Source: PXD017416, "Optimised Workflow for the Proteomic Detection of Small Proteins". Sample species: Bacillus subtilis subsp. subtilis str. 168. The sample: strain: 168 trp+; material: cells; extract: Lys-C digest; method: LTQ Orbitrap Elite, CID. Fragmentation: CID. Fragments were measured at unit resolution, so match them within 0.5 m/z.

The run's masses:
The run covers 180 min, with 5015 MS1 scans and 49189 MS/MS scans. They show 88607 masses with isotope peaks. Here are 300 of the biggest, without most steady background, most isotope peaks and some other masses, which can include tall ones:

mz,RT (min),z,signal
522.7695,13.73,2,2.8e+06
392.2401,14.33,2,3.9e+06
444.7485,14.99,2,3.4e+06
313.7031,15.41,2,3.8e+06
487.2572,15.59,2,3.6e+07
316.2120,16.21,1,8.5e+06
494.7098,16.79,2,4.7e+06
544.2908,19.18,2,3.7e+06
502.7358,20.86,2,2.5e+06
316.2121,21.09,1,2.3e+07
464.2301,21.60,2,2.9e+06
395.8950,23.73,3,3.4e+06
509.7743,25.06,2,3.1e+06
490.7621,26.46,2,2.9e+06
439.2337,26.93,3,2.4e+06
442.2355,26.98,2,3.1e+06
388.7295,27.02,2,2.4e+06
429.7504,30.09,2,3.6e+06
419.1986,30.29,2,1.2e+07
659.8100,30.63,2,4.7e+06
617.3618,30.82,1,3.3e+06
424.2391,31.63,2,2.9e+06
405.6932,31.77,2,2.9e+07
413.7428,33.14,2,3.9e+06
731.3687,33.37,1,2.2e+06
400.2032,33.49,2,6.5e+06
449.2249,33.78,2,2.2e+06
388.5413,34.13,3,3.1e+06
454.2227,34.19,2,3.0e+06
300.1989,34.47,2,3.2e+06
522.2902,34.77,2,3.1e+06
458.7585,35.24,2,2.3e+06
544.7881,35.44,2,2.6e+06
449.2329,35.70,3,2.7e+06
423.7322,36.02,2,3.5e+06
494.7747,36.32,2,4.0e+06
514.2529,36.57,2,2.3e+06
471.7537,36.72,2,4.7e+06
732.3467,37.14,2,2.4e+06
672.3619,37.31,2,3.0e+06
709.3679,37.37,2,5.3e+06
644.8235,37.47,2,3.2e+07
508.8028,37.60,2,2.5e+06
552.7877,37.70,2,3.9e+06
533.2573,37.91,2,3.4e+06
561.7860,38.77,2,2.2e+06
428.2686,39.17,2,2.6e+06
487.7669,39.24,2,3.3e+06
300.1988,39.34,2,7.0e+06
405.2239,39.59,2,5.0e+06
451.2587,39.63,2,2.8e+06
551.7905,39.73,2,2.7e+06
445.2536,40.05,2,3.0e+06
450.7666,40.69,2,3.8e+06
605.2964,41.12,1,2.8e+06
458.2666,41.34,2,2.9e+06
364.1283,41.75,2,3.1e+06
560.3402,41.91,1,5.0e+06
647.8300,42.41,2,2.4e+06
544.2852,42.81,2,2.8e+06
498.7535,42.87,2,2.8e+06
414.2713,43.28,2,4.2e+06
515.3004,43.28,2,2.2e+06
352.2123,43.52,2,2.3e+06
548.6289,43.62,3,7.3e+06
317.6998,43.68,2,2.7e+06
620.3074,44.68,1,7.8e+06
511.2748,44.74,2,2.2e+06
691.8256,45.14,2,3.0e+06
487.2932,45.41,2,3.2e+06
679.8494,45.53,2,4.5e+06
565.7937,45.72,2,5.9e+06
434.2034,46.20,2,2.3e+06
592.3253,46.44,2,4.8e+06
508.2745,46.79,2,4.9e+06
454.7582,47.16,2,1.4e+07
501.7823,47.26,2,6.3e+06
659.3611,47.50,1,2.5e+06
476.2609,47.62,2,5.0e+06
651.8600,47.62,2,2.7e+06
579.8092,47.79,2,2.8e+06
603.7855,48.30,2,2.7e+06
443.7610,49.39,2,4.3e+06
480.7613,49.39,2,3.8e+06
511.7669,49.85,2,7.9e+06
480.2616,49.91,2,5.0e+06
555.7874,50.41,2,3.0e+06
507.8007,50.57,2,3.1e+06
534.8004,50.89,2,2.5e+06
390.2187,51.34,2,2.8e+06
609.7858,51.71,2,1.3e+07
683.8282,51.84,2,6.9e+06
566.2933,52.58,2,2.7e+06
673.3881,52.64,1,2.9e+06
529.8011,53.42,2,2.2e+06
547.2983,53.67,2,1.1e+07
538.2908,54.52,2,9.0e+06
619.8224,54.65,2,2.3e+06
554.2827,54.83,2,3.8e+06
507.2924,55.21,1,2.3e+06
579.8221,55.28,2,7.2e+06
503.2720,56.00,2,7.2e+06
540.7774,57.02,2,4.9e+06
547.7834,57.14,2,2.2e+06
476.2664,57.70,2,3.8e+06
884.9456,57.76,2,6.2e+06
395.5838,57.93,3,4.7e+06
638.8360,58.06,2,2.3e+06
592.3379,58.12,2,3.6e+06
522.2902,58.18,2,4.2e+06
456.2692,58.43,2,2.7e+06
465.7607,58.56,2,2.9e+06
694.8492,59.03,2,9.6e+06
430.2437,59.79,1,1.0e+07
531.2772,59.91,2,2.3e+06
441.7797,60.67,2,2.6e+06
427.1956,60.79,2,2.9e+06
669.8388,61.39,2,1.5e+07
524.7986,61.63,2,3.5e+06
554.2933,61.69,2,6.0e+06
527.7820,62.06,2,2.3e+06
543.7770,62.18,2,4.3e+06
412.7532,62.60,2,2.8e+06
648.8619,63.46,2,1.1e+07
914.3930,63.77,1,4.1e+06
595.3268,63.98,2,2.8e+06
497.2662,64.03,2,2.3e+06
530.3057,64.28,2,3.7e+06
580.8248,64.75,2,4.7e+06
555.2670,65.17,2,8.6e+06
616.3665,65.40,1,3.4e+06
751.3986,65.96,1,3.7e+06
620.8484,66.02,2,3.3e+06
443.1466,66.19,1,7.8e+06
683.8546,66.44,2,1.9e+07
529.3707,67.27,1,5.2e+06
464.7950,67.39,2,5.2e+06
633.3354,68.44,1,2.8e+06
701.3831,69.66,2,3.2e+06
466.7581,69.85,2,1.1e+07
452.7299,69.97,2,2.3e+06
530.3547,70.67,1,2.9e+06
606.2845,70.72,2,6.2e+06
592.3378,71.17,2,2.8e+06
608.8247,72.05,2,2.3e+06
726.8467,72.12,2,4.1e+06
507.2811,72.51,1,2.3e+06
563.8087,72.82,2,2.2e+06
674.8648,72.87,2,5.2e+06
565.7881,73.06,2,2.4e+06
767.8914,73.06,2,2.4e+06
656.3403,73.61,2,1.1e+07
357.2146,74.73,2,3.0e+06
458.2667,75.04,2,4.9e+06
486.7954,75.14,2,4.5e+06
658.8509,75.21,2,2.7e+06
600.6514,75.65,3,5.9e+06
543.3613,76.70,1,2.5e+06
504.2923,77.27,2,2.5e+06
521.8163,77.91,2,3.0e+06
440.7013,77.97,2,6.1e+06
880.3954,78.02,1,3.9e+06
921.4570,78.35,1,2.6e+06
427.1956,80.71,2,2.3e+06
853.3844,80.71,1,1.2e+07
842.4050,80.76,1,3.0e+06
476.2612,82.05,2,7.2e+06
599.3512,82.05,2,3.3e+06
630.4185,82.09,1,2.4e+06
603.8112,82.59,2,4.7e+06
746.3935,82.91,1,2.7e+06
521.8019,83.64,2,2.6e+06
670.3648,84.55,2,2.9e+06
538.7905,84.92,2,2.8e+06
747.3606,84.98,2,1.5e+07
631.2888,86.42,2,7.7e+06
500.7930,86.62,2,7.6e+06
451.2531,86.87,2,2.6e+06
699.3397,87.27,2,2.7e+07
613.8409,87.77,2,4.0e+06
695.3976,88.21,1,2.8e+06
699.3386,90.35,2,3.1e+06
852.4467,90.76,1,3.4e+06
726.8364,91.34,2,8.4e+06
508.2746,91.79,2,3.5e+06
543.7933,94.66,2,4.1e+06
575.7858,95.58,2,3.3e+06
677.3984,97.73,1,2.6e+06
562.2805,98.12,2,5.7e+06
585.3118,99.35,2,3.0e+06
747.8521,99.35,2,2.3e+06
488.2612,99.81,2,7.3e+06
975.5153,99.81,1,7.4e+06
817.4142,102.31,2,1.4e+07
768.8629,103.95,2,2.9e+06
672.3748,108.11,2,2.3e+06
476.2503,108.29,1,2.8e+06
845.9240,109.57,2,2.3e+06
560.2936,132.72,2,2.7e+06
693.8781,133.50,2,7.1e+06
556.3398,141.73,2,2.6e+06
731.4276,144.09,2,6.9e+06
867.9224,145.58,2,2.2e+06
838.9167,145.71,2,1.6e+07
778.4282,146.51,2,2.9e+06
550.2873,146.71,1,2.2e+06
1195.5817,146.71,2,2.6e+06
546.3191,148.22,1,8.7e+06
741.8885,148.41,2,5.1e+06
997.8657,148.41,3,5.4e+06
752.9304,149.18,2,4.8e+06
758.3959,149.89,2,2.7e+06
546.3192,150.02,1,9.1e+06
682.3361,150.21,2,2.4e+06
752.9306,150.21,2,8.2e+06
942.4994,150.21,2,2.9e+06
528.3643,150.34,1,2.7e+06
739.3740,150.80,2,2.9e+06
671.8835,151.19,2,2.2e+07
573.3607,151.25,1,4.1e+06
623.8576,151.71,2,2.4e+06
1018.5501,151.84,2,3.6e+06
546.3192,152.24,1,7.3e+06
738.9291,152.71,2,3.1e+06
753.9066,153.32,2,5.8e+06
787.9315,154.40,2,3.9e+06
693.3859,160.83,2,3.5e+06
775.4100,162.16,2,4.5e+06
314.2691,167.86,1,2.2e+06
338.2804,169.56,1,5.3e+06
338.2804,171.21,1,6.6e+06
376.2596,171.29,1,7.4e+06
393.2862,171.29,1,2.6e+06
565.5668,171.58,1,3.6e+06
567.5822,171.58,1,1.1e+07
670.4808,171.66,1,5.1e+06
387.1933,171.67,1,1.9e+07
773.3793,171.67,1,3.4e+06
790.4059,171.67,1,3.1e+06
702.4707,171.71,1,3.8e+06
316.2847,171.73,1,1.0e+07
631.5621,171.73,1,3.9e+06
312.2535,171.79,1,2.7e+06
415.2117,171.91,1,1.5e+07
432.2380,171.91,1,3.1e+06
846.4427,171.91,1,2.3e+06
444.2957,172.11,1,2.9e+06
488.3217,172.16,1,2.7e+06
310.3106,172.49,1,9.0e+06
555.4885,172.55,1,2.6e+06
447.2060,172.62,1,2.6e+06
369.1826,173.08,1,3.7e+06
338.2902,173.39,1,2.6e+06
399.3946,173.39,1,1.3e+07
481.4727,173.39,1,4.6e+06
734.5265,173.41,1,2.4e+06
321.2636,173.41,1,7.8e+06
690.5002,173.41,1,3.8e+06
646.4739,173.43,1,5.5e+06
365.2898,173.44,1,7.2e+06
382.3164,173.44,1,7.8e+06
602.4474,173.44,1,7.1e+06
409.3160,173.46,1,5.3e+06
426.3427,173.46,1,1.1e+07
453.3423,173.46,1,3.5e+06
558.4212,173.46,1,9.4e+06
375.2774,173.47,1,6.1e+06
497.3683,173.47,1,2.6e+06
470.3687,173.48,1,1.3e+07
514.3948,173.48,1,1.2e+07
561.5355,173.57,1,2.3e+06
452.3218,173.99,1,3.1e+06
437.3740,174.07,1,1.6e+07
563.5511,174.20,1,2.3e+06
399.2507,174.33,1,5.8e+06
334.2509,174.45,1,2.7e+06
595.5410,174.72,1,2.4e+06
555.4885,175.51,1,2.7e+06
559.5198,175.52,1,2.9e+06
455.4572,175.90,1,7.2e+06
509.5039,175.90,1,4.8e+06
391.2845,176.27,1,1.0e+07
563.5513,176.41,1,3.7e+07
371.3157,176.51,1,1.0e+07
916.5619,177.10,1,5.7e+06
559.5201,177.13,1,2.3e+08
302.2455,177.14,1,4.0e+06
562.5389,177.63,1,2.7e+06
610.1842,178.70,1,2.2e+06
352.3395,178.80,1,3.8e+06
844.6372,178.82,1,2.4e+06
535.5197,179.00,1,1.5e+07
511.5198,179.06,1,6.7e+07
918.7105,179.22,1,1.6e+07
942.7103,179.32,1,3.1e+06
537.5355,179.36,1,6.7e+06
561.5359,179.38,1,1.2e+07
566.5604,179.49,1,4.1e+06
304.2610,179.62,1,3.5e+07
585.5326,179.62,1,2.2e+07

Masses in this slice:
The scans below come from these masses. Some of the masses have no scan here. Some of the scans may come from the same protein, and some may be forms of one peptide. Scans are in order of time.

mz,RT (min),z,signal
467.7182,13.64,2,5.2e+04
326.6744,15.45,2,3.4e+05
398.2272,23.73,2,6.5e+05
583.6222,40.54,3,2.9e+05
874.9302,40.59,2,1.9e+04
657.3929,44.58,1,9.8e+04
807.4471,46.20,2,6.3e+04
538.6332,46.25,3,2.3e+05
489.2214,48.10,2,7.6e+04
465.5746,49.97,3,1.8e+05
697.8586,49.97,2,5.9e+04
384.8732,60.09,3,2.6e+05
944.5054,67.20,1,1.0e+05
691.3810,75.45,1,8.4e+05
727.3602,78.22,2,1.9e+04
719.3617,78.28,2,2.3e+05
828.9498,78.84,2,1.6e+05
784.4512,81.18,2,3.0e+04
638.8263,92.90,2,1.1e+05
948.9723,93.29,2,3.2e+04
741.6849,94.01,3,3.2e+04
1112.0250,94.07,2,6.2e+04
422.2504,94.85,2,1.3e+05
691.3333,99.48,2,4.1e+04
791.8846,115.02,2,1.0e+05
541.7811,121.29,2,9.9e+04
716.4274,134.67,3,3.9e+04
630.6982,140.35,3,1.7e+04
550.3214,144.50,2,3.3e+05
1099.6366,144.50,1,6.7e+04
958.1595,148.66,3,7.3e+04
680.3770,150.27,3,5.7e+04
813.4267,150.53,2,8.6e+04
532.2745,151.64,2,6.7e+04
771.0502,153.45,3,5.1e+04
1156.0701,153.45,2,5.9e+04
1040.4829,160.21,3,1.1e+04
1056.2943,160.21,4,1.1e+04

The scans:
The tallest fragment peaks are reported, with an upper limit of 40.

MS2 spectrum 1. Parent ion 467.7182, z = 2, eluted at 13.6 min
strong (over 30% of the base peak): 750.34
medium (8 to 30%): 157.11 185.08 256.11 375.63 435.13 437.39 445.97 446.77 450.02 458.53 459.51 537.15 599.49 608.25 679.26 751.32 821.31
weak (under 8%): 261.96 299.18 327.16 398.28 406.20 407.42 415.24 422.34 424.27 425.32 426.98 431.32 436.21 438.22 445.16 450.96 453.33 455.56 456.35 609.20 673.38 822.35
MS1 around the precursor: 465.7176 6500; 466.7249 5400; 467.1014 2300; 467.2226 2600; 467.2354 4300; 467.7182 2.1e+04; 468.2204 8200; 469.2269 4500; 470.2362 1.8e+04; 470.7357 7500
Marked peaks:
ion	m/z
y7	750.34
precursor-H2O²⁺	458.53
y5	608.25
y6	679.26
b2	185.08
y8	821.31
y7+i	751.32
a2	157.11
y4	537.15
b3	256.11
y7²⁺	375.63
b4	327.16
b5	398.28
y5+i	609.20
y2	261.96
b7	673.38
a4	299.18
y8+i	822.35
Match: IAAAAC(cam)DDK (confidence 99%)
Protein: Ribosomal silencing factor RsfS (rsfS, P54457)

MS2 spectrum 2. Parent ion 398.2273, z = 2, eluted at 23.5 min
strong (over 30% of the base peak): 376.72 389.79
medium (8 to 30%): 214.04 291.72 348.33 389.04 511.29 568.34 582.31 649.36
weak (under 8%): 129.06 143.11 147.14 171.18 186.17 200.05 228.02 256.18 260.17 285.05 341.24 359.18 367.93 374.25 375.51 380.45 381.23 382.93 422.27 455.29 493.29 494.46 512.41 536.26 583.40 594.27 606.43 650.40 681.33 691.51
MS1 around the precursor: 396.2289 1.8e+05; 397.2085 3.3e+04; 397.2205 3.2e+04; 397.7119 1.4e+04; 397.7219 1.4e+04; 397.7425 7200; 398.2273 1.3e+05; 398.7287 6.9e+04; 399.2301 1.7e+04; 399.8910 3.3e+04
Marked peaks:
ion	m/z
y4	511.29
y5	582.31
precursor-H2O²⁺	389.04
y6²⁺	348.33
y5²⁺	291.72
b2	214.04
b6	649.36
y3	374.25
y5+i	583.40
b3	285.05
y4+i	512.41
y1	147.14
b5	536.26
b4	422.27
b6+i	650.40
y2	260.17
Match: (carb)-GLAHNIK (confidence 85%)
Protein: DNA-directed RNA polymerase subunit beta' (rpoC, P37871)

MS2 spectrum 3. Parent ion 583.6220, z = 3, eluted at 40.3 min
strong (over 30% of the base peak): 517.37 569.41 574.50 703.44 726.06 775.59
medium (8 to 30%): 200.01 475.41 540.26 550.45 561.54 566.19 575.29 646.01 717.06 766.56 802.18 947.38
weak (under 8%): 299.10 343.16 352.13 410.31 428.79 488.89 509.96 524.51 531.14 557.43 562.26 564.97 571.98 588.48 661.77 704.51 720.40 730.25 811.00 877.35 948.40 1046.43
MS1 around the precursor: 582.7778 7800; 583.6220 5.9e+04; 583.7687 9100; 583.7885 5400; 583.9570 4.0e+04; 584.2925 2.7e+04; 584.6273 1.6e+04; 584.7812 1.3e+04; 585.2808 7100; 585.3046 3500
Marked peaks:
ion	m/z
y12²⁺	726.06
y13²⁺	775.59
y5	574.50
y13³⁺	517.37
y6	703.44
y11²⁺	646.01
y14³⁺	550.45
y4	475.41
y12-H2O²⁺	717.06
b8	947.38
b2	200.01
b14²⁺	802.18
b13²⁺ or y13-H2O²⁺	766.56
y6+i	704.51
b3	299.10
y6²⁺	352.13
b9	1046.43
b6	730.25
b8+i	948.40
y5-NH3	557.43
Match: (carb)-GVVC(cam)DRC(cam)GVEVTRAK (confidence 85%)
Protein: DNA-directed RNA polymerase subunit beta' (rpoC, P37871)

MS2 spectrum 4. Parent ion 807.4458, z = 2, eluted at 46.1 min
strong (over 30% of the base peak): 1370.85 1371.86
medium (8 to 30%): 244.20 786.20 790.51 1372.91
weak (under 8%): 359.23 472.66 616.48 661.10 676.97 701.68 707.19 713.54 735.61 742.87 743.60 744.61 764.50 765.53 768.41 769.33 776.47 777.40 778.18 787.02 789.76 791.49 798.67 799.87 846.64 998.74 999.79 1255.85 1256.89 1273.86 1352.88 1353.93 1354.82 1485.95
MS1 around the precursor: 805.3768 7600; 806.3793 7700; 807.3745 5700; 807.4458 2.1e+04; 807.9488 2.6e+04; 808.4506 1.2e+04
Marked peaks:
ion	m/z
b13	1370.85
b13+i	1371.86
y2	244.20
precursor-H2O²⁺	798.67
b12	1255.85
b13-NH3	1353.93
b9	998.74
y6	616.48
b12+i	1256.89
b13-H2O	1352.88
y3	359.23
b13-NH3+i	1354.82
Match: ITRGQVLTEGSIDPK (confidence 90%)
Protein: DNA-directed RNA polymerase subunit beta' (rpoC, P37871)

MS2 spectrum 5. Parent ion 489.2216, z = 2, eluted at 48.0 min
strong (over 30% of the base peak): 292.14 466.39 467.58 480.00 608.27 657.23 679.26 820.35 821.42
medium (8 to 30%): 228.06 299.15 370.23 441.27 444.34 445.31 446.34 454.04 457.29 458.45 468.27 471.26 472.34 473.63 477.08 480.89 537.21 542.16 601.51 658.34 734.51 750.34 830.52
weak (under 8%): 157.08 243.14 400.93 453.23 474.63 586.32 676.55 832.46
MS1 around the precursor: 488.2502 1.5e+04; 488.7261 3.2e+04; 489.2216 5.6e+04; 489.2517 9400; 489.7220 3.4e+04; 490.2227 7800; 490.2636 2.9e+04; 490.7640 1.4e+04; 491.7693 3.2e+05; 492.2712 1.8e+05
Against scan 1, this peptide measures about 43.01 Da heavier. Recurring here: scan 1's y4, y5, y6, y7 and y8. Shifted by that mass: scan 1's b2 to 228.06, b3 to 299.15, b4 to 370.23, b5 to 441.27.
Marked peaks:
ion	m/z
precursor-H2O²⁺	480.00
y5	608.27
y8	821.42
y6	679.26
y7	750.34
b3	299.15
b4	370.23
b2	228.06
y4	537.21
b5	441.27
b1	157.08
Match: (carb)-IAAAAC(cam)DDK (confidence 85%)
Protein: Ribosomal silencing factor RsfS (rsfS, P54457)

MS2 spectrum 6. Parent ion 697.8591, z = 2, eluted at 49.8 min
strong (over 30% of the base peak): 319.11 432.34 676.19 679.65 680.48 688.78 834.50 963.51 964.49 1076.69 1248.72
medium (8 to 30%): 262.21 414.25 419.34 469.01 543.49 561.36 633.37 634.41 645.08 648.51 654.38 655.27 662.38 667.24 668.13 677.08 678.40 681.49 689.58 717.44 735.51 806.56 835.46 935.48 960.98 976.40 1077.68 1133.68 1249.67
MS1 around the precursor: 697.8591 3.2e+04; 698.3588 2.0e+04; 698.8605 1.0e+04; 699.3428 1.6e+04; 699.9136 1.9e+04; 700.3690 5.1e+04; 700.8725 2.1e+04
Marked peaks:
ion	m/z
b8	963.51
b11	1248.72
b9	1076.69
b7	834.50
y4	432.34
y3	319.11
b8+i	964.49
precursor-H2O²⁺	688.78
y5	561.36
b10	1133.68
b5	678.40
b9+i	1077.68
b11+i	1249.67
y7	717.44
y11²⁺	648.51
b7+i	835.46
b6	735.51
y2	262.21
y9	976.40
y4-H2O or y8-H2O²⁺	414.25
b3	419.34
Match: VYRMQGVEIGDK (confidence 99%)
Protein: DNA-directed RNA polymerase subunit beta' (rpoC, P37871)

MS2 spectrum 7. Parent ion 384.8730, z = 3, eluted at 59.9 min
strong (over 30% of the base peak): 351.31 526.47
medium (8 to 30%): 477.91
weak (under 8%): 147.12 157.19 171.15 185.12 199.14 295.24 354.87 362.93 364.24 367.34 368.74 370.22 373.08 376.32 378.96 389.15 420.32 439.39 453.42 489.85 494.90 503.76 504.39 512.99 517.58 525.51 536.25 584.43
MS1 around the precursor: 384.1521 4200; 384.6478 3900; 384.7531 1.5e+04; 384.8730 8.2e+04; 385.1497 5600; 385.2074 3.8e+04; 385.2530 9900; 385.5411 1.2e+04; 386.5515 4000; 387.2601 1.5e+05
Marked peaks:
ion	m/z
y8²⁺	526.47
y8³⁺	351.31
y7²⁺	477.91
y6²⁺	420.32
precursor-H2O³⁺	378.96
b8²⁺	503.76
Match: TPDRFFLEK (confidence 99%)
Protein: DNA-directed RNA polymerase subunit beta' (rpoC, P37871)

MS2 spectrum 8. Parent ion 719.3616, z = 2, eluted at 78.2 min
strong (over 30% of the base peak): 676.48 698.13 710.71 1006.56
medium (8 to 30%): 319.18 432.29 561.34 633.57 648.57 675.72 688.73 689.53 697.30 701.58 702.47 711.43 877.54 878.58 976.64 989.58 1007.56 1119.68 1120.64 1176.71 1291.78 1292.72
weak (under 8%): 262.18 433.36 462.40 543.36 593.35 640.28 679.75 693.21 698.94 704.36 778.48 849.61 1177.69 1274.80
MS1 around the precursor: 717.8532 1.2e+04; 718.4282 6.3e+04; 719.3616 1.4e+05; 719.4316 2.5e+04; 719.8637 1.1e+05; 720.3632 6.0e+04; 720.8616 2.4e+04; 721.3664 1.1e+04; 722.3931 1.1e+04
Relative to scan 6, this peptide measures about 43.00 Da heavier. Shared peaks include that scan's y2, y3, y4, y5, y9 and y11²⁺. Moved by the same mass: scan 6's b3 to 462.40, b6 to 778.48, b7 to 877.54, b8 to 1006.56, b9 to 1119.68.
Marked peaks:
ion	m/z
b8	1006.56
precursor-H2O²⁺	710.71
y4	432.29
b7	877.54
b9	1119.68
b11	1291.78
b8+i	1007.56
y11²⁺	648.57
y5	561.34
y3	319.18
b11+i	1292.72
b9+i	1120.64
b7+i	878.58
y9	976.64
b10	1176.71
b8-NH3	989.58
a7	849.61
y2	262.18
b5-NH3	704.36
y5-H2O	543.36
b10+i	1177.69
b4	593.35
b3	462.40
y4+i	433.36
b6	778.48
b11-NH3	1274.80
Match: (carb)-VYRMQGVEIGDK (confidence 85%)
Protein: DNA-directed RNA polymerase subunit beta' (rpoC, P37871)

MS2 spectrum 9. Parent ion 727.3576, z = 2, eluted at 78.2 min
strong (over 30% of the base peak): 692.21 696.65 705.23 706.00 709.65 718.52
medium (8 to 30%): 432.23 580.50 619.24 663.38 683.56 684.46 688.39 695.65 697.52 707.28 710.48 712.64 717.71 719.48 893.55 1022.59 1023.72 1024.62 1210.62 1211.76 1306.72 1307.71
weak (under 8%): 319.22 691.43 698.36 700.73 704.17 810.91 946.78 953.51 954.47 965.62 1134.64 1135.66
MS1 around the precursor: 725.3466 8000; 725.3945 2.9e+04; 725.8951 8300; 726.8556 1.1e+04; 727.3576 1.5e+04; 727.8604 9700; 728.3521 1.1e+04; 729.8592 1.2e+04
Marked peaks:
ion	m/z
precursor-H2O²⁺	718.52
b8	1022.59
y7	717.71
b7	893.55
b11	1307.71
b8+i	1023.72
y4	432.23
y3	319.22
b9	1135.66
Match: (carb)-VYRM(ox)QGVEIGDK (confidence 30%)
Protein: DNA-directed RNA polymerase subunit beta' (rpoC, P37871), if the peptide is right

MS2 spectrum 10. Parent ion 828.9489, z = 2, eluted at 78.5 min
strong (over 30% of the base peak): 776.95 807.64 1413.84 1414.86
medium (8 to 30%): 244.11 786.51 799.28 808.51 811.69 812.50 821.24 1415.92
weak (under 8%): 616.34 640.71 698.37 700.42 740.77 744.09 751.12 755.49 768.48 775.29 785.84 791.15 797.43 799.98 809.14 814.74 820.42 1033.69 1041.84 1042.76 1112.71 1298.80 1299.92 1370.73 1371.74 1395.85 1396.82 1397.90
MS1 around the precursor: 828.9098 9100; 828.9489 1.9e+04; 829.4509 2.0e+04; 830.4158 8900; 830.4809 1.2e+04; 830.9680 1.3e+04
Relative to scan 4, this peptide measures about 43.01 Da heavier. Shared peaks include scan 4's y2 and y6. Shifted by that mass: scan 4's b9 to 1041.84, b12 to 1298.80, b13 to 1413.84.
Marked peaks:
ion	m/z
b13	1413.84
b13+i	1414.86
b7	811.69
y2	244.11
b13-NH3	1396.82
b13-NH3+i	1397.90
b12	1298.80
b13-H2O	1395.85
b9	1041.84
b12+i	1299.92
y6	616.34
b6	698.37
y14²⁺	751.12
b9+i	1042.76
y13²⁺	700.42
Match: (carb)-ITRGQVLTEGSIDPK (confidence 85%)
Protein: DNA-directed RNA polymerase subunit beta' (rpoC, P37871)

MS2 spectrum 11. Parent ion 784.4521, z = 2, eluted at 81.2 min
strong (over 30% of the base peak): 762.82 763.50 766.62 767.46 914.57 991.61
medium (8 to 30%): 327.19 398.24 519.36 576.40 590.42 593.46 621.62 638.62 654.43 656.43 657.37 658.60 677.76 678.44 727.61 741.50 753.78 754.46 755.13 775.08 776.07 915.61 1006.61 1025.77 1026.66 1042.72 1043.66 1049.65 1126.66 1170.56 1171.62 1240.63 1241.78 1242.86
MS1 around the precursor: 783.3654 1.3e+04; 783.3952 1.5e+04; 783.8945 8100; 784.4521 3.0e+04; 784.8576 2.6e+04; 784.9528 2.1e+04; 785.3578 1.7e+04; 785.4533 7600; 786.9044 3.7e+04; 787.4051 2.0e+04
Marked peaks:
ion	m/z
y8	914.57
y8+i	915.61
y11	1241.78
b3	327.19
y4	519.36
b4	398.24
b10	1049.65
y13²⁺	727.61
y11²⁺	621.62
y9	1042.72
y11+i	1242.86
y10	1170.56
y5	590.42
y9+i	1043.66
b6	654.43
Match: (carb)-AVIAQQPINAPFKK (confidence 85%)
Protein: DNA-directed RNA polymerase subunit beta' (rpoC, P37871)

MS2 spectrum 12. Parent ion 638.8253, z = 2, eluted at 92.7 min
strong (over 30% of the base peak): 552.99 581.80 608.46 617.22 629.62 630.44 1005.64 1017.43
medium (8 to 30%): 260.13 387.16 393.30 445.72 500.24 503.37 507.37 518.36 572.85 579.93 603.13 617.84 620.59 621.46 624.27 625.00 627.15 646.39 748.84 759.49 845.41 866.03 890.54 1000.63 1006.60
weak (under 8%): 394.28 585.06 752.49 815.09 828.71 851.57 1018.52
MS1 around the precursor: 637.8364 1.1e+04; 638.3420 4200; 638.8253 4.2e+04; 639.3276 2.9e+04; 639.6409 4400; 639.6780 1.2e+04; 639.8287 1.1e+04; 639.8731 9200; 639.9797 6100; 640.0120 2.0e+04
Marked peaks:
ion	m/z
y9²⁺	552.99
b8	1017.43
precursor-H2O²⁺	629.62
y8	1005.64
y4 or b4	518.36
y2	260.13
y7	890.54
y6 or b6	759.49
b4-H2O or y4-H2O	500.24
b3	387.16
y5	646.39
y8²⁺	503.37
y7²⁺	445.72
y8+i	1006.60
b8+i	1018.52
Match: (carb)-EVDMLKEELK (confidence 85%)
Protein: DNA-directed RNA polymerase subunit beta' (rpoC, P37871)

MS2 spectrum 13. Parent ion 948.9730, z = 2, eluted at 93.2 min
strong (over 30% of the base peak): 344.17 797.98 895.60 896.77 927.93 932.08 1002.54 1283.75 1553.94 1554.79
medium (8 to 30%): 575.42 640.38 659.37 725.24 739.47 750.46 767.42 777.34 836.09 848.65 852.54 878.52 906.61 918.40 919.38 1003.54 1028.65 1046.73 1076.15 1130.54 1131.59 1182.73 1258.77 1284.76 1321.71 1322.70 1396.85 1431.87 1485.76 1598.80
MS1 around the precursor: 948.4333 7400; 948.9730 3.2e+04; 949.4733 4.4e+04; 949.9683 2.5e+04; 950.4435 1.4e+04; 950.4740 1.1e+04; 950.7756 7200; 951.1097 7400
Marked peaks:
ion	m/z
b14+i	1554.79
b14	1553.94
y9	1002.54
b8	895.60
y3	344.17
y9+i	1003.54
y10	1130.54
a6	640.38
y10+i	1131.59
b8-NH3	878.52
b7-NH3	750.46
b7	767.42
a7	739.47
Match: (carb)-VKPVSNVQPTDDMVPVE (confidence 30%)
Protein: DNA-directed RNA polymerase subunit beta' (rpoC, P37871), if the peptide is right

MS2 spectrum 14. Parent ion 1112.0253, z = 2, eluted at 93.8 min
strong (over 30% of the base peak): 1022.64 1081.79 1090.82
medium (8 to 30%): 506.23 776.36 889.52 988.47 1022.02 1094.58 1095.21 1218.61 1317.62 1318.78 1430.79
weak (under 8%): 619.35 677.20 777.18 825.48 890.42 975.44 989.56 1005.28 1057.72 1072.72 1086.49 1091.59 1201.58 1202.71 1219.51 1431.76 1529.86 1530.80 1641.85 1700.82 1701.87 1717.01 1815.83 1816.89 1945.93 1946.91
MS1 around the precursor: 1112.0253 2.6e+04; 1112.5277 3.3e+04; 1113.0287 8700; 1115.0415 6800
Marked peaks:
ion	m/z
y18²⁺	1022.02
y10	1218.61
y11	1317.62
b9-NH3	988.47
y11+i	1318.78
b8-NH3	889.52
y12	1430.79
b7-NH3	776.36
y4	506.23
y12+i	1431.76
y9-H2O	1086.49
y8	975.44
y13	1529.86
y10+i	1219.51
b16-NH3	1815.83
y17+i	1946.91
y17	1945.93
b9-NH3+i	989.56
b15-NH3	1700.82
y10-NH3	1201.58
y5	619.35
y10-NH3+i	1202.71
y13+i	1530.80
b8-NH3+i	890.42
b7-NH3+i	777.18
y14-NH3	1641.85
b15-NH3+i	1701.87
Match: (carb)-HPETGEVLVNENELIDEDK (confidence 90%)
Protein: DNA-directed RNA polymerase subunit beta' (rpoC, P37871)

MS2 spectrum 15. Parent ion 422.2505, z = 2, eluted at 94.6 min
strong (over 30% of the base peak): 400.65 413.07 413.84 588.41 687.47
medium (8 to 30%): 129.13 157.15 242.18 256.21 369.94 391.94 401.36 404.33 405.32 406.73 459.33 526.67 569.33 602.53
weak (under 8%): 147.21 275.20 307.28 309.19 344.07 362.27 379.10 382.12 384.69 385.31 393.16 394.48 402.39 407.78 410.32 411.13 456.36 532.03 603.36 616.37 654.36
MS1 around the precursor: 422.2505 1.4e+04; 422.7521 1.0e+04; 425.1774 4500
Marked peaks:
ion	m/z
y6	687.47
precursor-H2O²⁺	413.07
y5	588.41
b5	569.33
y4	459.33
b1	157.15
b2	256.21
a1 or y1-H2O	129.13
b4	456.36
b3	385.31
y1	147.21
y2	275.20
Match: (carb)-LVEALQK (confidence 85%)
Protein: Cysteine desulfurase SufS (sufS, O32164)

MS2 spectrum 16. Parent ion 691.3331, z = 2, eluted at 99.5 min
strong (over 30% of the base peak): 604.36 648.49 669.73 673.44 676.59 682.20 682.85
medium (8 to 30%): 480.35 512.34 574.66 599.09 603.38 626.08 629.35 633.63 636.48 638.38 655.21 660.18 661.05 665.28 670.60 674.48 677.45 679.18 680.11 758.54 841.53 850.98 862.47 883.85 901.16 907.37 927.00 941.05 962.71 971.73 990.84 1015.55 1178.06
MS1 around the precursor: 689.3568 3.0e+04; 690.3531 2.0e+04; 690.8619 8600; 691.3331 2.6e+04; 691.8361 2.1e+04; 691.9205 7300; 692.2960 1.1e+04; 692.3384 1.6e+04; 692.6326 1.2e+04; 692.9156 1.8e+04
Marked peaks:
ion	m/z
y12²⁺	604.36
precursor-H2O²⁺	682.20
y6	636.48
y4	480.35
b10	1015.55
y10	990.84
b6-H2O	629.35
Match: (carb)-MC(cam)GPTGVGVLYGK (confidence 85%)
Protein: Cysteine desulfurase SufS (sufS, O32164)

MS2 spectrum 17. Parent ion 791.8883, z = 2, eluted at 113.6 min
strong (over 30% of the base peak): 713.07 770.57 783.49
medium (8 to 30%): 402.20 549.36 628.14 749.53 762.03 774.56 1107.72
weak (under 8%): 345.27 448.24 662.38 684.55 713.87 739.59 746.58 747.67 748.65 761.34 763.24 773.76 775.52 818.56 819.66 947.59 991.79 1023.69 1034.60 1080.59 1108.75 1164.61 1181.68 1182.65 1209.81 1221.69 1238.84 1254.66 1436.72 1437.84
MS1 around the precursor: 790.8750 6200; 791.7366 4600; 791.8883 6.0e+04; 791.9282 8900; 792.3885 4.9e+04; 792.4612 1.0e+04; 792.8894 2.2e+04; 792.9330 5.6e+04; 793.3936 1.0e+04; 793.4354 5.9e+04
Marked peaks:
ion	m/z
y12²⁺	713.07
y4	402.20
y5	549.36
y10²⁺	628.14
y9	1107.72
b9	1181.68
a4	448.24
b9+i	1182.65
y7	818.56
b9-NH3	1164.61
b10	1238.84
b8	1034.60
y6	662.38
y10	1254.66
y9+i	1108.75
y7+i	819.66
y11²⁺	684.55
b12+i	1437.84
y3	345.27
b10-NH3	1221.69
b12	1436.72
y8	947.59
Match: (carb)-DGLFC(cam)ERIFGPTK (confidence 85%)
Protein: DNA-directed RNA polymerase subunit beta' (rpoC, P37871)

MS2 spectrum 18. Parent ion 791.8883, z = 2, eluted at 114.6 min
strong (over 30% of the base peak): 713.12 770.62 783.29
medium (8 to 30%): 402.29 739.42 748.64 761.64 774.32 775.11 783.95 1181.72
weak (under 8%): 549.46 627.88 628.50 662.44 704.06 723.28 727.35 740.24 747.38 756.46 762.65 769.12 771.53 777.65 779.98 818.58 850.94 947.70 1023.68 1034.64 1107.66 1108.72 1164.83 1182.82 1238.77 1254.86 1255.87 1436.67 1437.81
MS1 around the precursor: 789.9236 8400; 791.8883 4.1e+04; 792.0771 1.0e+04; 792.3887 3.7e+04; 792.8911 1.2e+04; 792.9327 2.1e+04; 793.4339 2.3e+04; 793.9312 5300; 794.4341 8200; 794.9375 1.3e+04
The same precursor as scan 17. Shared peaks include that scan's y5, y6, y7, y8, y9, y10, y10²⁺ and y12²⁺.
Marked peaks:
ion	m/z
y12²⁺	713.12
precursor-H2O²⁺	783.29
y4	402.29
b9	1181.72
b8	1034.64
y5	549.46
b10	1238.77
y10	1254.86
y7	818.58
b9+i	1182.82
y12-H2O²⁺	704.06
y9	1107.66
b6-H2O	747.38
y10²⁺	627.88
y6	662.44
y9+i	1108.72
b12	1436.67
y8	947.70
y10+i	1255.87
Match: (carb)-DGLFC(cam)ERIFGPTK (confidence 80%)
Protein: DNA-directed RNA polymerase subunit beta' (rpoC, P37871), if the peptide is right

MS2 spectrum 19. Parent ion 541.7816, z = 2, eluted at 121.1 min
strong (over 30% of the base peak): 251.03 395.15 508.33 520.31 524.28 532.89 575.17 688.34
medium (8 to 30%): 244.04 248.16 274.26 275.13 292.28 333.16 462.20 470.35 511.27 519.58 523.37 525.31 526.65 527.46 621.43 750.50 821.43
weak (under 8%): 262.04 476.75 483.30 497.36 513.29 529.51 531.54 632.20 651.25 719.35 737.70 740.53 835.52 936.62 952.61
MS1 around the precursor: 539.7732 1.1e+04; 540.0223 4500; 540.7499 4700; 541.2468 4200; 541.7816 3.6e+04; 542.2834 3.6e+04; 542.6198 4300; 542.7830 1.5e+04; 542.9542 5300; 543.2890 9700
Marked peaks:
ion	m/z
precursor-H2O²⁺	532.89
y3	395.15
y4	508.33
b6	688.34
b5	575.17
y6	750.50
y7	821.43
b4	462.20
y5	621.43
b2-H2O	244.04
y2	248.16
b3	333.16
y8	952.61
b7	835.52
b8	936.62
y8²⁺	476.75
b2	262.04
Match: (carb)-SMAEIIFTK (confidence 90%)
Protein: Cysteine desulfurase SufS (sufS, O32164)

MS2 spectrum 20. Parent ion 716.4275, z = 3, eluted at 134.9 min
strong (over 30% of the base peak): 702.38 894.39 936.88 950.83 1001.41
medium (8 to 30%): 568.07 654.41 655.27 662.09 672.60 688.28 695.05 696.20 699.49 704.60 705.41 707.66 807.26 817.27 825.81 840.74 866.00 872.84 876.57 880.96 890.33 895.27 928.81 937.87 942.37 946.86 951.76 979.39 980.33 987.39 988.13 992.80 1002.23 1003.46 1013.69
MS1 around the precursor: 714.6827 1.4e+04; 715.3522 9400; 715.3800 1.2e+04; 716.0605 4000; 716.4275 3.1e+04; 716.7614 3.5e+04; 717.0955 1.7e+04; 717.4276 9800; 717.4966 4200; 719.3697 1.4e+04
Marked peaks:
ion	m/z
b18²⁺	950.83
b19²⁺	1001.41
b17²⁺	894.39
y17²⁺	890.33
y18²⁺	946.86
y16²⁺	825.81
y13²⁺	662.09
y8	840.74
b12²⁺	654.41
Match: (carb)-VLLEGNRPATGRPVLLGITK (confidence 40%)
Protein: DNA-directed RNA polymerase subunit beta' (rpoC, P37871), if the peptide is right

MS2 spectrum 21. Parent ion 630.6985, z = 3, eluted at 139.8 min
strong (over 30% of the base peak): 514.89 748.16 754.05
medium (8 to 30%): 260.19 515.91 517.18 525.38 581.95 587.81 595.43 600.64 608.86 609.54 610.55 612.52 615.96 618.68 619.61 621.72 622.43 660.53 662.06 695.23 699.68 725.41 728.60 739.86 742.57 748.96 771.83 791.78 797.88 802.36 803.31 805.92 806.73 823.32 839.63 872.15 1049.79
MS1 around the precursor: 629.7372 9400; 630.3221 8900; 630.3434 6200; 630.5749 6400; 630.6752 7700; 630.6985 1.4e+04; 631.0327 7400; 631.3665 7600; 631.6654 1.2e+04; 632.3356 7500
Marked peaks: -
Match: none found

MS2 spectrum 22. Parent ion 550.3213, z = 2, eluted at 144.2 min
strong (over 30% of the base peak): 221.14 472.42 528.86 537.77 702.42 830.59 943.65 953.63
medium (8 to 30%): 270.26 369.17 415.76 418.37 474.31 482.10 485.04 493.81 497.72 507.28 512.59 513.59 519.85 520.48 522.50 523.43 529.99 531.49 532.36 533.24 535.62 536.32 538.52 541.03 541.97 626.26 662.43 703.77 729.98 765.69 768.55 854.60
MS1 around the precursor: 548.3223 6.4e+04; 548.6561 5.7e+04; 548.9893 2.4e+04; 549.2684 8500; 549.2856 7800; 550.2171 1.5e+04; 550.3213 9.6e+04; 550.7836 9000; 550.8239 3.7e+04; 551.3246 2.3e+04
Marked peaks:
ion	m/z
b8	953.63
y6	702.42
y7	830.59
y8	943.65
y8²⁺	472.42
y4	474.31
y7²⁺	415.76
b5	626.26
b2	270.26
b7	854.60
Match: (carb)-LLQDIDLVK (confidence 85%)
Protein: DNA-directed RNA polymerase subunit beta' (rpoC, P37871)

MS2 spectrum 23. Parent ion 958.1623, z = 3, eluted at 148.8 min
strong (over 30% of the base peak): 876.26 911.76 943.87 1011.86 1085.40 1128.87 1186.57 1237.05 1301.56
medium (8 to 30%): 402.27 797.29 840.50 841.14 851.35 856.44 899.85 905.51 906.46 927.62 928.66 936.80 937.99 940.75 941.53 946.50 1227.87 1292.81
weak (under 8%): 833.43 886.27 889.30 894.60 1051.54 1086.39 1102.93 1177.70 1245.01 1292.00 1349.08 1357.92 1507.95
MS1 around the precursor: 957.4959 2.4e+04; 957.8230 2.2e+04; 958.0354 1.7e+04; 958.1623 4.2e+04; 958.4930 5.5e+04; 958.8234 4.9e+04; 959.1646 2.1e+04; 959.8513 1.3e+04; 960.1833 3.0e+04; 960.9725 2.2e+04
Marked peaks:
ion	m/z
y23²⁺	1237.05
y19²⁺	1011.86
y22²⁺	1186.57
y24²⁺	1301.56
b18²⁺	943.87
y21²⁺	1128.87
y20²⁺	1085.40
y17²⁺	911.76
y16²⁺	876.26
y25-H2O³⁺ or y25-NH3³⁺	899.85
y15²⁺	840.50
y25³⁺	905.51
y23-H2O²⁺ or b23-NH3²⁺	1227.87
y4	402.27
y26-H2O³⁺	928.66
y14²⁺	797.29
b8	851.35
y25²⁺	1357.92
b8-H2O	833.43
b10	1051.54
Match: ASLETDSFLSAASFQETTRVLTDAAIK (confidence 90%)
Protein: DNA-directed RNA polymerase subunit beta' (rpoC, P37871)

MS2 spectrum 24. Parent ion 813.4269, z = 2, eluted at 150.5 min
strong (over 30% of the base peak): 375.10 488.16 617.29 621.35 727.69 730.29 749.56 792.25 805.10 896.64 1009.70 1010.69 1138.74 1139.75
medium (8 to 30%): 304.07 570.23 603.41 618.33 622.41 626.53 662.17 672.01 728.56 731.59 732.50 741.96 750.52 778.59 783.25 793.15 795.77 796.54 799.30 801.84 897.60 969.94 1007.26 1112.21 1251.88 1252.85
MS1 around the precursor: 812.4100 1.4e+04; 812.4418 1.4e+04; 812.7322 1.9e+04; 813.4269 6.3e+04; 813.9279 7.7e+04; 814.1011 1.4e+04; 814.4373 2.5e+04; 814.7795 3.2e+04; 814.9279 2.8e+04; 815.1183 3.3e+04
Marked peaks:
ion	m/z
y7	896.64
b3	375.10
y5	621.35
y9	1138.74
y12²⁺	727.69
b5	617.29
y8	1009.70
y6	749.56
b4	488.16
y8+i	1010.69
b6	730.29
y9+i	1139.75
y7+i	897.60
y10	1251.88
y6+i	750.52
y10²⁺	626.53
y11²⁺	662.17
b2	304.07
y5+i	622.41
y10+i	1252.85
b5+i	618.33
y9²⁺	570.23
y5-H2O	603.41
Match: (carb)-EMALELFKPFVMK (confidence 90%)
Protein: DNA-directed RNA polymerase subunit beta' (rpoC, P37871)

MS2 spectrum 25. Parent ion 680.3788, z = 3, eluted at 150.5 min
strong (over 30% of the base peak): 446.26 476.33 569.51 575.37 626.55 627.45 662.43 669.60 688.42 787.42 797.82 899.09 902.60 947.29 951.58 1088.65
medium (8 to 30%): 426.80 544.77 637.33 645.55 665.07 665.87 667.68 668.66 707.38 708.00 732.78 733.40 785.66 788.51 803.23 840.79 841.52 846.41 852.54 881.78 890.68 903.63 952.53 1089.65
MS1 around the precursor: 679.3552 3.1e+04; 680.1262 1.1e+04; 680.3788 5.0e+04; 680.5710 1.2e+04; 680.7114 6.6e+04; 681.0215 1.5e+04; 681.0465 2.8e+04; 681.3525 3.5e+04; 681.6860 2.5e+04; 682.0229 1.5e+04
Marked peaks:
ion	m/z
b5 or b10²⁺	626.55
y8	902.60
b8²⁺	476.33
y5	575.37
b9²⁺	569.51
b8	951.58
y7	787.42
y15²⁺	899.09
y9	1088.65
b16²⁺	947.29
b13²⁺	797.82
y6	688.42
y4	446.26
y12²⁺	707.38
b15²⁺	890.68
b7	852.54
y9²⁺	544.77
y7+i	788.51
y9+i	1089.65
b7²⁺	426.80
y8+i	903.63
b8+i	952.53
Match: IERVQPEVWDVLESVIK (confidence 99%)
Protein: DNA-directed RNA polymerase subunit beta' (rpoC, P37871)

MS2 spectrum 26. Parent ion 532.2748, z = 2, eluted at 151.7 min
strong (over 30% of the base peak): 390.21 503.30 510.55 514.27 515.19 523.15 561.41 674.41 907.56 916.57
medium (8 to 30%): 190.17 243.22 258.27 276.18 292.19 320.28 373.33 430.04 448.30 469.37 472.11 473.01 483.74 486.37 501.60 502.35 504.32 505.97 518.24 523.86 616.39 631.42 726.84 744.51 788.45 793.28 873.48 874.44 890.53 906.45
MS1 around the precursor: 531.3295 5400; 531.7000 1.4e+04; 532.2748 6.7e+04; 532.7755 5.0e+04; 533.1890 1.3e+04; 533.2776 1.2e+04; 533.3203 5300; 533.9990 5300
Marked peaks:
ion	m/z
b4	561.41
b5	674.41
y3	390.21
y7	907.56
y4	503.30
precursor-H2O²⁺	523.15
b7	916.57
y5	616.39
b3	448.30
y6	744.51
y7-NH3	890.53
a2	292.19
b2	320.28
y2	276.18
b6	788.45
y2-H2O	258.27
Match: (carb)-IYQLLNQE (confidence 85%)
Protein: Penicillin-binding endopeptidase X (pbpX, A0A0D1L2Z8)

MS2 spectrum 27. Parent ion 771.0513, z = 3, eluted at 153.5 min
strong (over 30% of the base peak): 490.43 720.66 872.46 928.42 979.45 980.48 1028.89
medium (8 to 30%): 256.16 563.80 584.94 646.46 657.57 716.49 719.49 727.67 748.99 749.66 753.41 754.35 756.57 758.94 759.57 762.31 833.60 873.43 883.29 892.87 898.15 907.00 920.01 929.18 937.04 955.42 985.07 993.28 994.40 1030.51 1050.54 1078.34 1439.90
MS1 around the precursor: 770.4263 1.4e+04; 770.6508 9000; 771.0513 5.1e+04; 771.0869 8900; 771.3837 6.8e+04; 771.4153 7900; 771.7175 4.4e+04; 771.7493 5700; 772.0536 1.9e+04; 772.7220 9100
Marked peaks:
ion	m/z
y12²⁺	720.66
y8	979.45
y8²⁺	490.43
b7	872.46
y17²⁺	1028.89
y8+i	980.48
y16²⁺	955.42
b6	759.57
y6	719.49
y18²⁺	1078.34
y15²⁺	898.15
b5	646.46
b7+i	873.43
y12	1439.90
y14²⁺	833.60
y9²⁺	563.80
b2	256.16
Match: (carb)-LVFNEILPESFPYMNEPTK (confidence 85%)
Protein: DNA-directed RNA polymerase subunit beta' (rpoC, P37871)

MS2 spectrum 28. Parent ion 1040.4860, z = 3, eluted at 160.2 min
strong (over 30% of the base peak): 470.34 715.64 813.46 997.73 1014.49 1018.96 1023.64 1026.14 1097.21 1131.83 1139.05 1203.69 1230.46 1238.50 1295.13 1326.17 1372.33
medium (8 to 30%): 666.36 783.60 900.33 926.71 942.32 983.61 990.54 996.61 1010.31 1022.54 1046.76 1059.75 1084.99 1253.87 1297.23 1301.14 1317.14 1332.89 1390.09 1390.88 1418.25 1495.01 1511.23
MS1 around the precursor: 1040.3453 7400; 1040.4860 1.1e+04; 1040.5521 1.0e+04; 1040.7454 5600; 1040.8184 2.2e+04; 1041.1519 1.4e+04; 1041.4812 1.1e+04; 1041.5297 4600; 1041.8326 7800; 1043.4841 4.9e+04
Marked peaks:
ion	m/z
y6	813.46
b4	470.34
y8	983.61
y24²⁺	1390.09
y7	926.71
Match: (carb)-ALLENMEPAEFGGEMIDFVGLYESTWK (confidence 35%)
Protein: Cysteine desulfurase SufS (sufS, O32164), if the peptide is right

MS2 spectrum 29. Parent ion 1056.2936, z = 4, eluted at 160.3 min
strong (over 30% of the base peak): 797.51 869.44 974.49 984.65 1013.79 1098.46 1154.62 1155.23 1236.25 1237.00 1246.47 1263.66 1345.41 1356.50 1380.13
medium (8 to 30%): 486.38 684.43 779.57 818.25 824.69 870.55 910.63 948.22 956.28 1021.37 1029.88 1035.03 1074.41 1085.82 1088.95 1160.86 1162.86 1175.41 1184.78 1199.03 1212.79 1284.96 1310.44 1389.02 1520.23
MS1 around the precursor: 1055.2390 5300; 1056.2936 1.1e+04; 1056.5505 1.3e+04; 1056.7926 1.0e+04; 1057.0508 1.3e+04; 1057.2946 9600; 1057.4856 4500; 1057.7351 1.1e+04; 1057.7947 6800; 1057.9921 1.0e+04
Marked peaks: -
Match: none found

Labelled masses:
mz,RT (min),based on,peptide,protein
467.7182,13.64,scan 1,IAAAAC(cam)DDK,rsfS
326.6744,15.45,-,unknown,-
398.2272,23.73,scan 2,(carb)-GLAHNIK,rpoC
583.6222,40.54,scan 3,(carb)-GVVC(cam)DRC(cam)GVEVTRAK,rpoC
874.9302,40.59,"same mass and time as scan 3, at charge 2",(carb)-GVVC(cam)DRC(cam)GVEVTRAK,rpoC
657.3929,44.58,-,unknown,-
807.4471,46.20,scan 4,ITRGQVLTEGSIDPK,rpoC
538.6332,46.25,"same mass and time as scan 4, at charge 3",ITRGQVLTEGSIDPK,rpoC
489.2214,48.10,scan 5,(carb)-IAAAAC(cam)DDK,rsfS
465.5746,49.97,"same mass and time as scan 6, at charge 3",VYRMQGVEIGDK,rpoC
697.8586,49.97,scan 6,VYRMQGVEIGDK,rpoC
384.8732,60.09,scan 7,TPDRFFLEK,rpoC
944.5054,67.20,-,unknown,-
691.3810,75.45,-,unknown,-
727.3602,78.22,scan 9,(carb)-VYRM(ox)QGVEIGDK (only a guess),"rpoC, if the peptide is right"
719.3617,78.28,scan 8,(carb)-VYRMQGVEIGDK,rpoC
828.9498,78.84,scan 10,(carb)-ITRGQVLTEGSIDPK,rpoC
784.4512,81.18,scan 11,(carb)-AVIAQQPINAPFKK,rpoC
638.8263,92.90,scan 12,(carb)-EVDMLKEELK,rpoC
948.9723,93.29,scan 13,(carb)-VKPVSNVQPTDDMVPVE (only a guess),"rpoC, if the peptide is right"
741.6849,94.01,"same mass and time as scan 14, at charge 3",(carb)-HPETGEVLVNENELIDEDK,rpoC
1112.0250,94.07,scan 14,(carb)-HPETGEVLVNENELIDEDK,rpoC
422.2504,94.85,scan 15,(carb)-LVEALQK,sufS
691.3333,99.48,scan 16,(carb)-MC(cam)GPTGVGVLYGK,sufS
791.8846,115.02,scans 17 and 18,(carb)-DGLFC(cam)ERIFGPTK,rpoC
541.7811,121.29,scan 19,(carb)-SMAEIIFTK,sufS
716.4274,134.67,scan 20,(carb)-VLLEGNRPATGRPVLLGITK (only a guess),"rpoC, if the peptide is right"
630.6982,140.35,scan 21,unknown,-
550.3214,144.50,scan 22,(carb)-LLQDIDLVK,rpoC
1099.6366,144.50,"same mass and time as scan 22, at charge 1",(carb)-LLQDIDLVK,rpoC
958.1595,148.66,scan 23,ASLETDSFLSAASFQETTRVLTDAAIK,rpoC
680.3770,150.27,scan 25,IERVQPEVWDVLESVIK,rpoC
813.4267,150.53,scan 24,(carb)-EMALELFKPFVMK,rpoC
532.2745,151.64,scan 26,(carb)-IYQLLNQE,pbpX
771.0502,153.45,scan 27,(carb)-LVFNEILPESFPYMNEPTK,rpoC
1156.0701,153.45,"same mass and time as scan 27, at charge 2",(carb)-LVFNEILPESFPYMNEPTK,rpoC
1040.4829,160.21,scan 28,(carb)-ALLENMEPAEFGGEMIDFVGLYESTWK (only a guess),"sufS, if the peptide is right"
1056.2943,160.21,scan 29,unknown,-

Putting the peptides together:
- Scans 2, 3, 4, 6, 7, 8, 10, 11, 12, 14, 17, 22, 23, 24, 25 and 27: 14 peptides of DNA-directed RNA polymerase subunit beta' (rpoC, P37871). These scans cover residues 44-56, 72-86, 178-196, 360-372, 378-384, 390-406, 565-583, 590-598, 604-617, 854-872, 1018-1032, 1054-1065 and 1126-1152 of its 1199 residues. Scans 9, 13, 18 and 20 may belong here too.
- Scans 15, 16 and 19: 3 peptides of Cysteine desulfurase SufS (sufS, O32164). These scans cover residues 82-90, 225-237 and 391-397 of its 406 residues. Scan 28 may belong here too.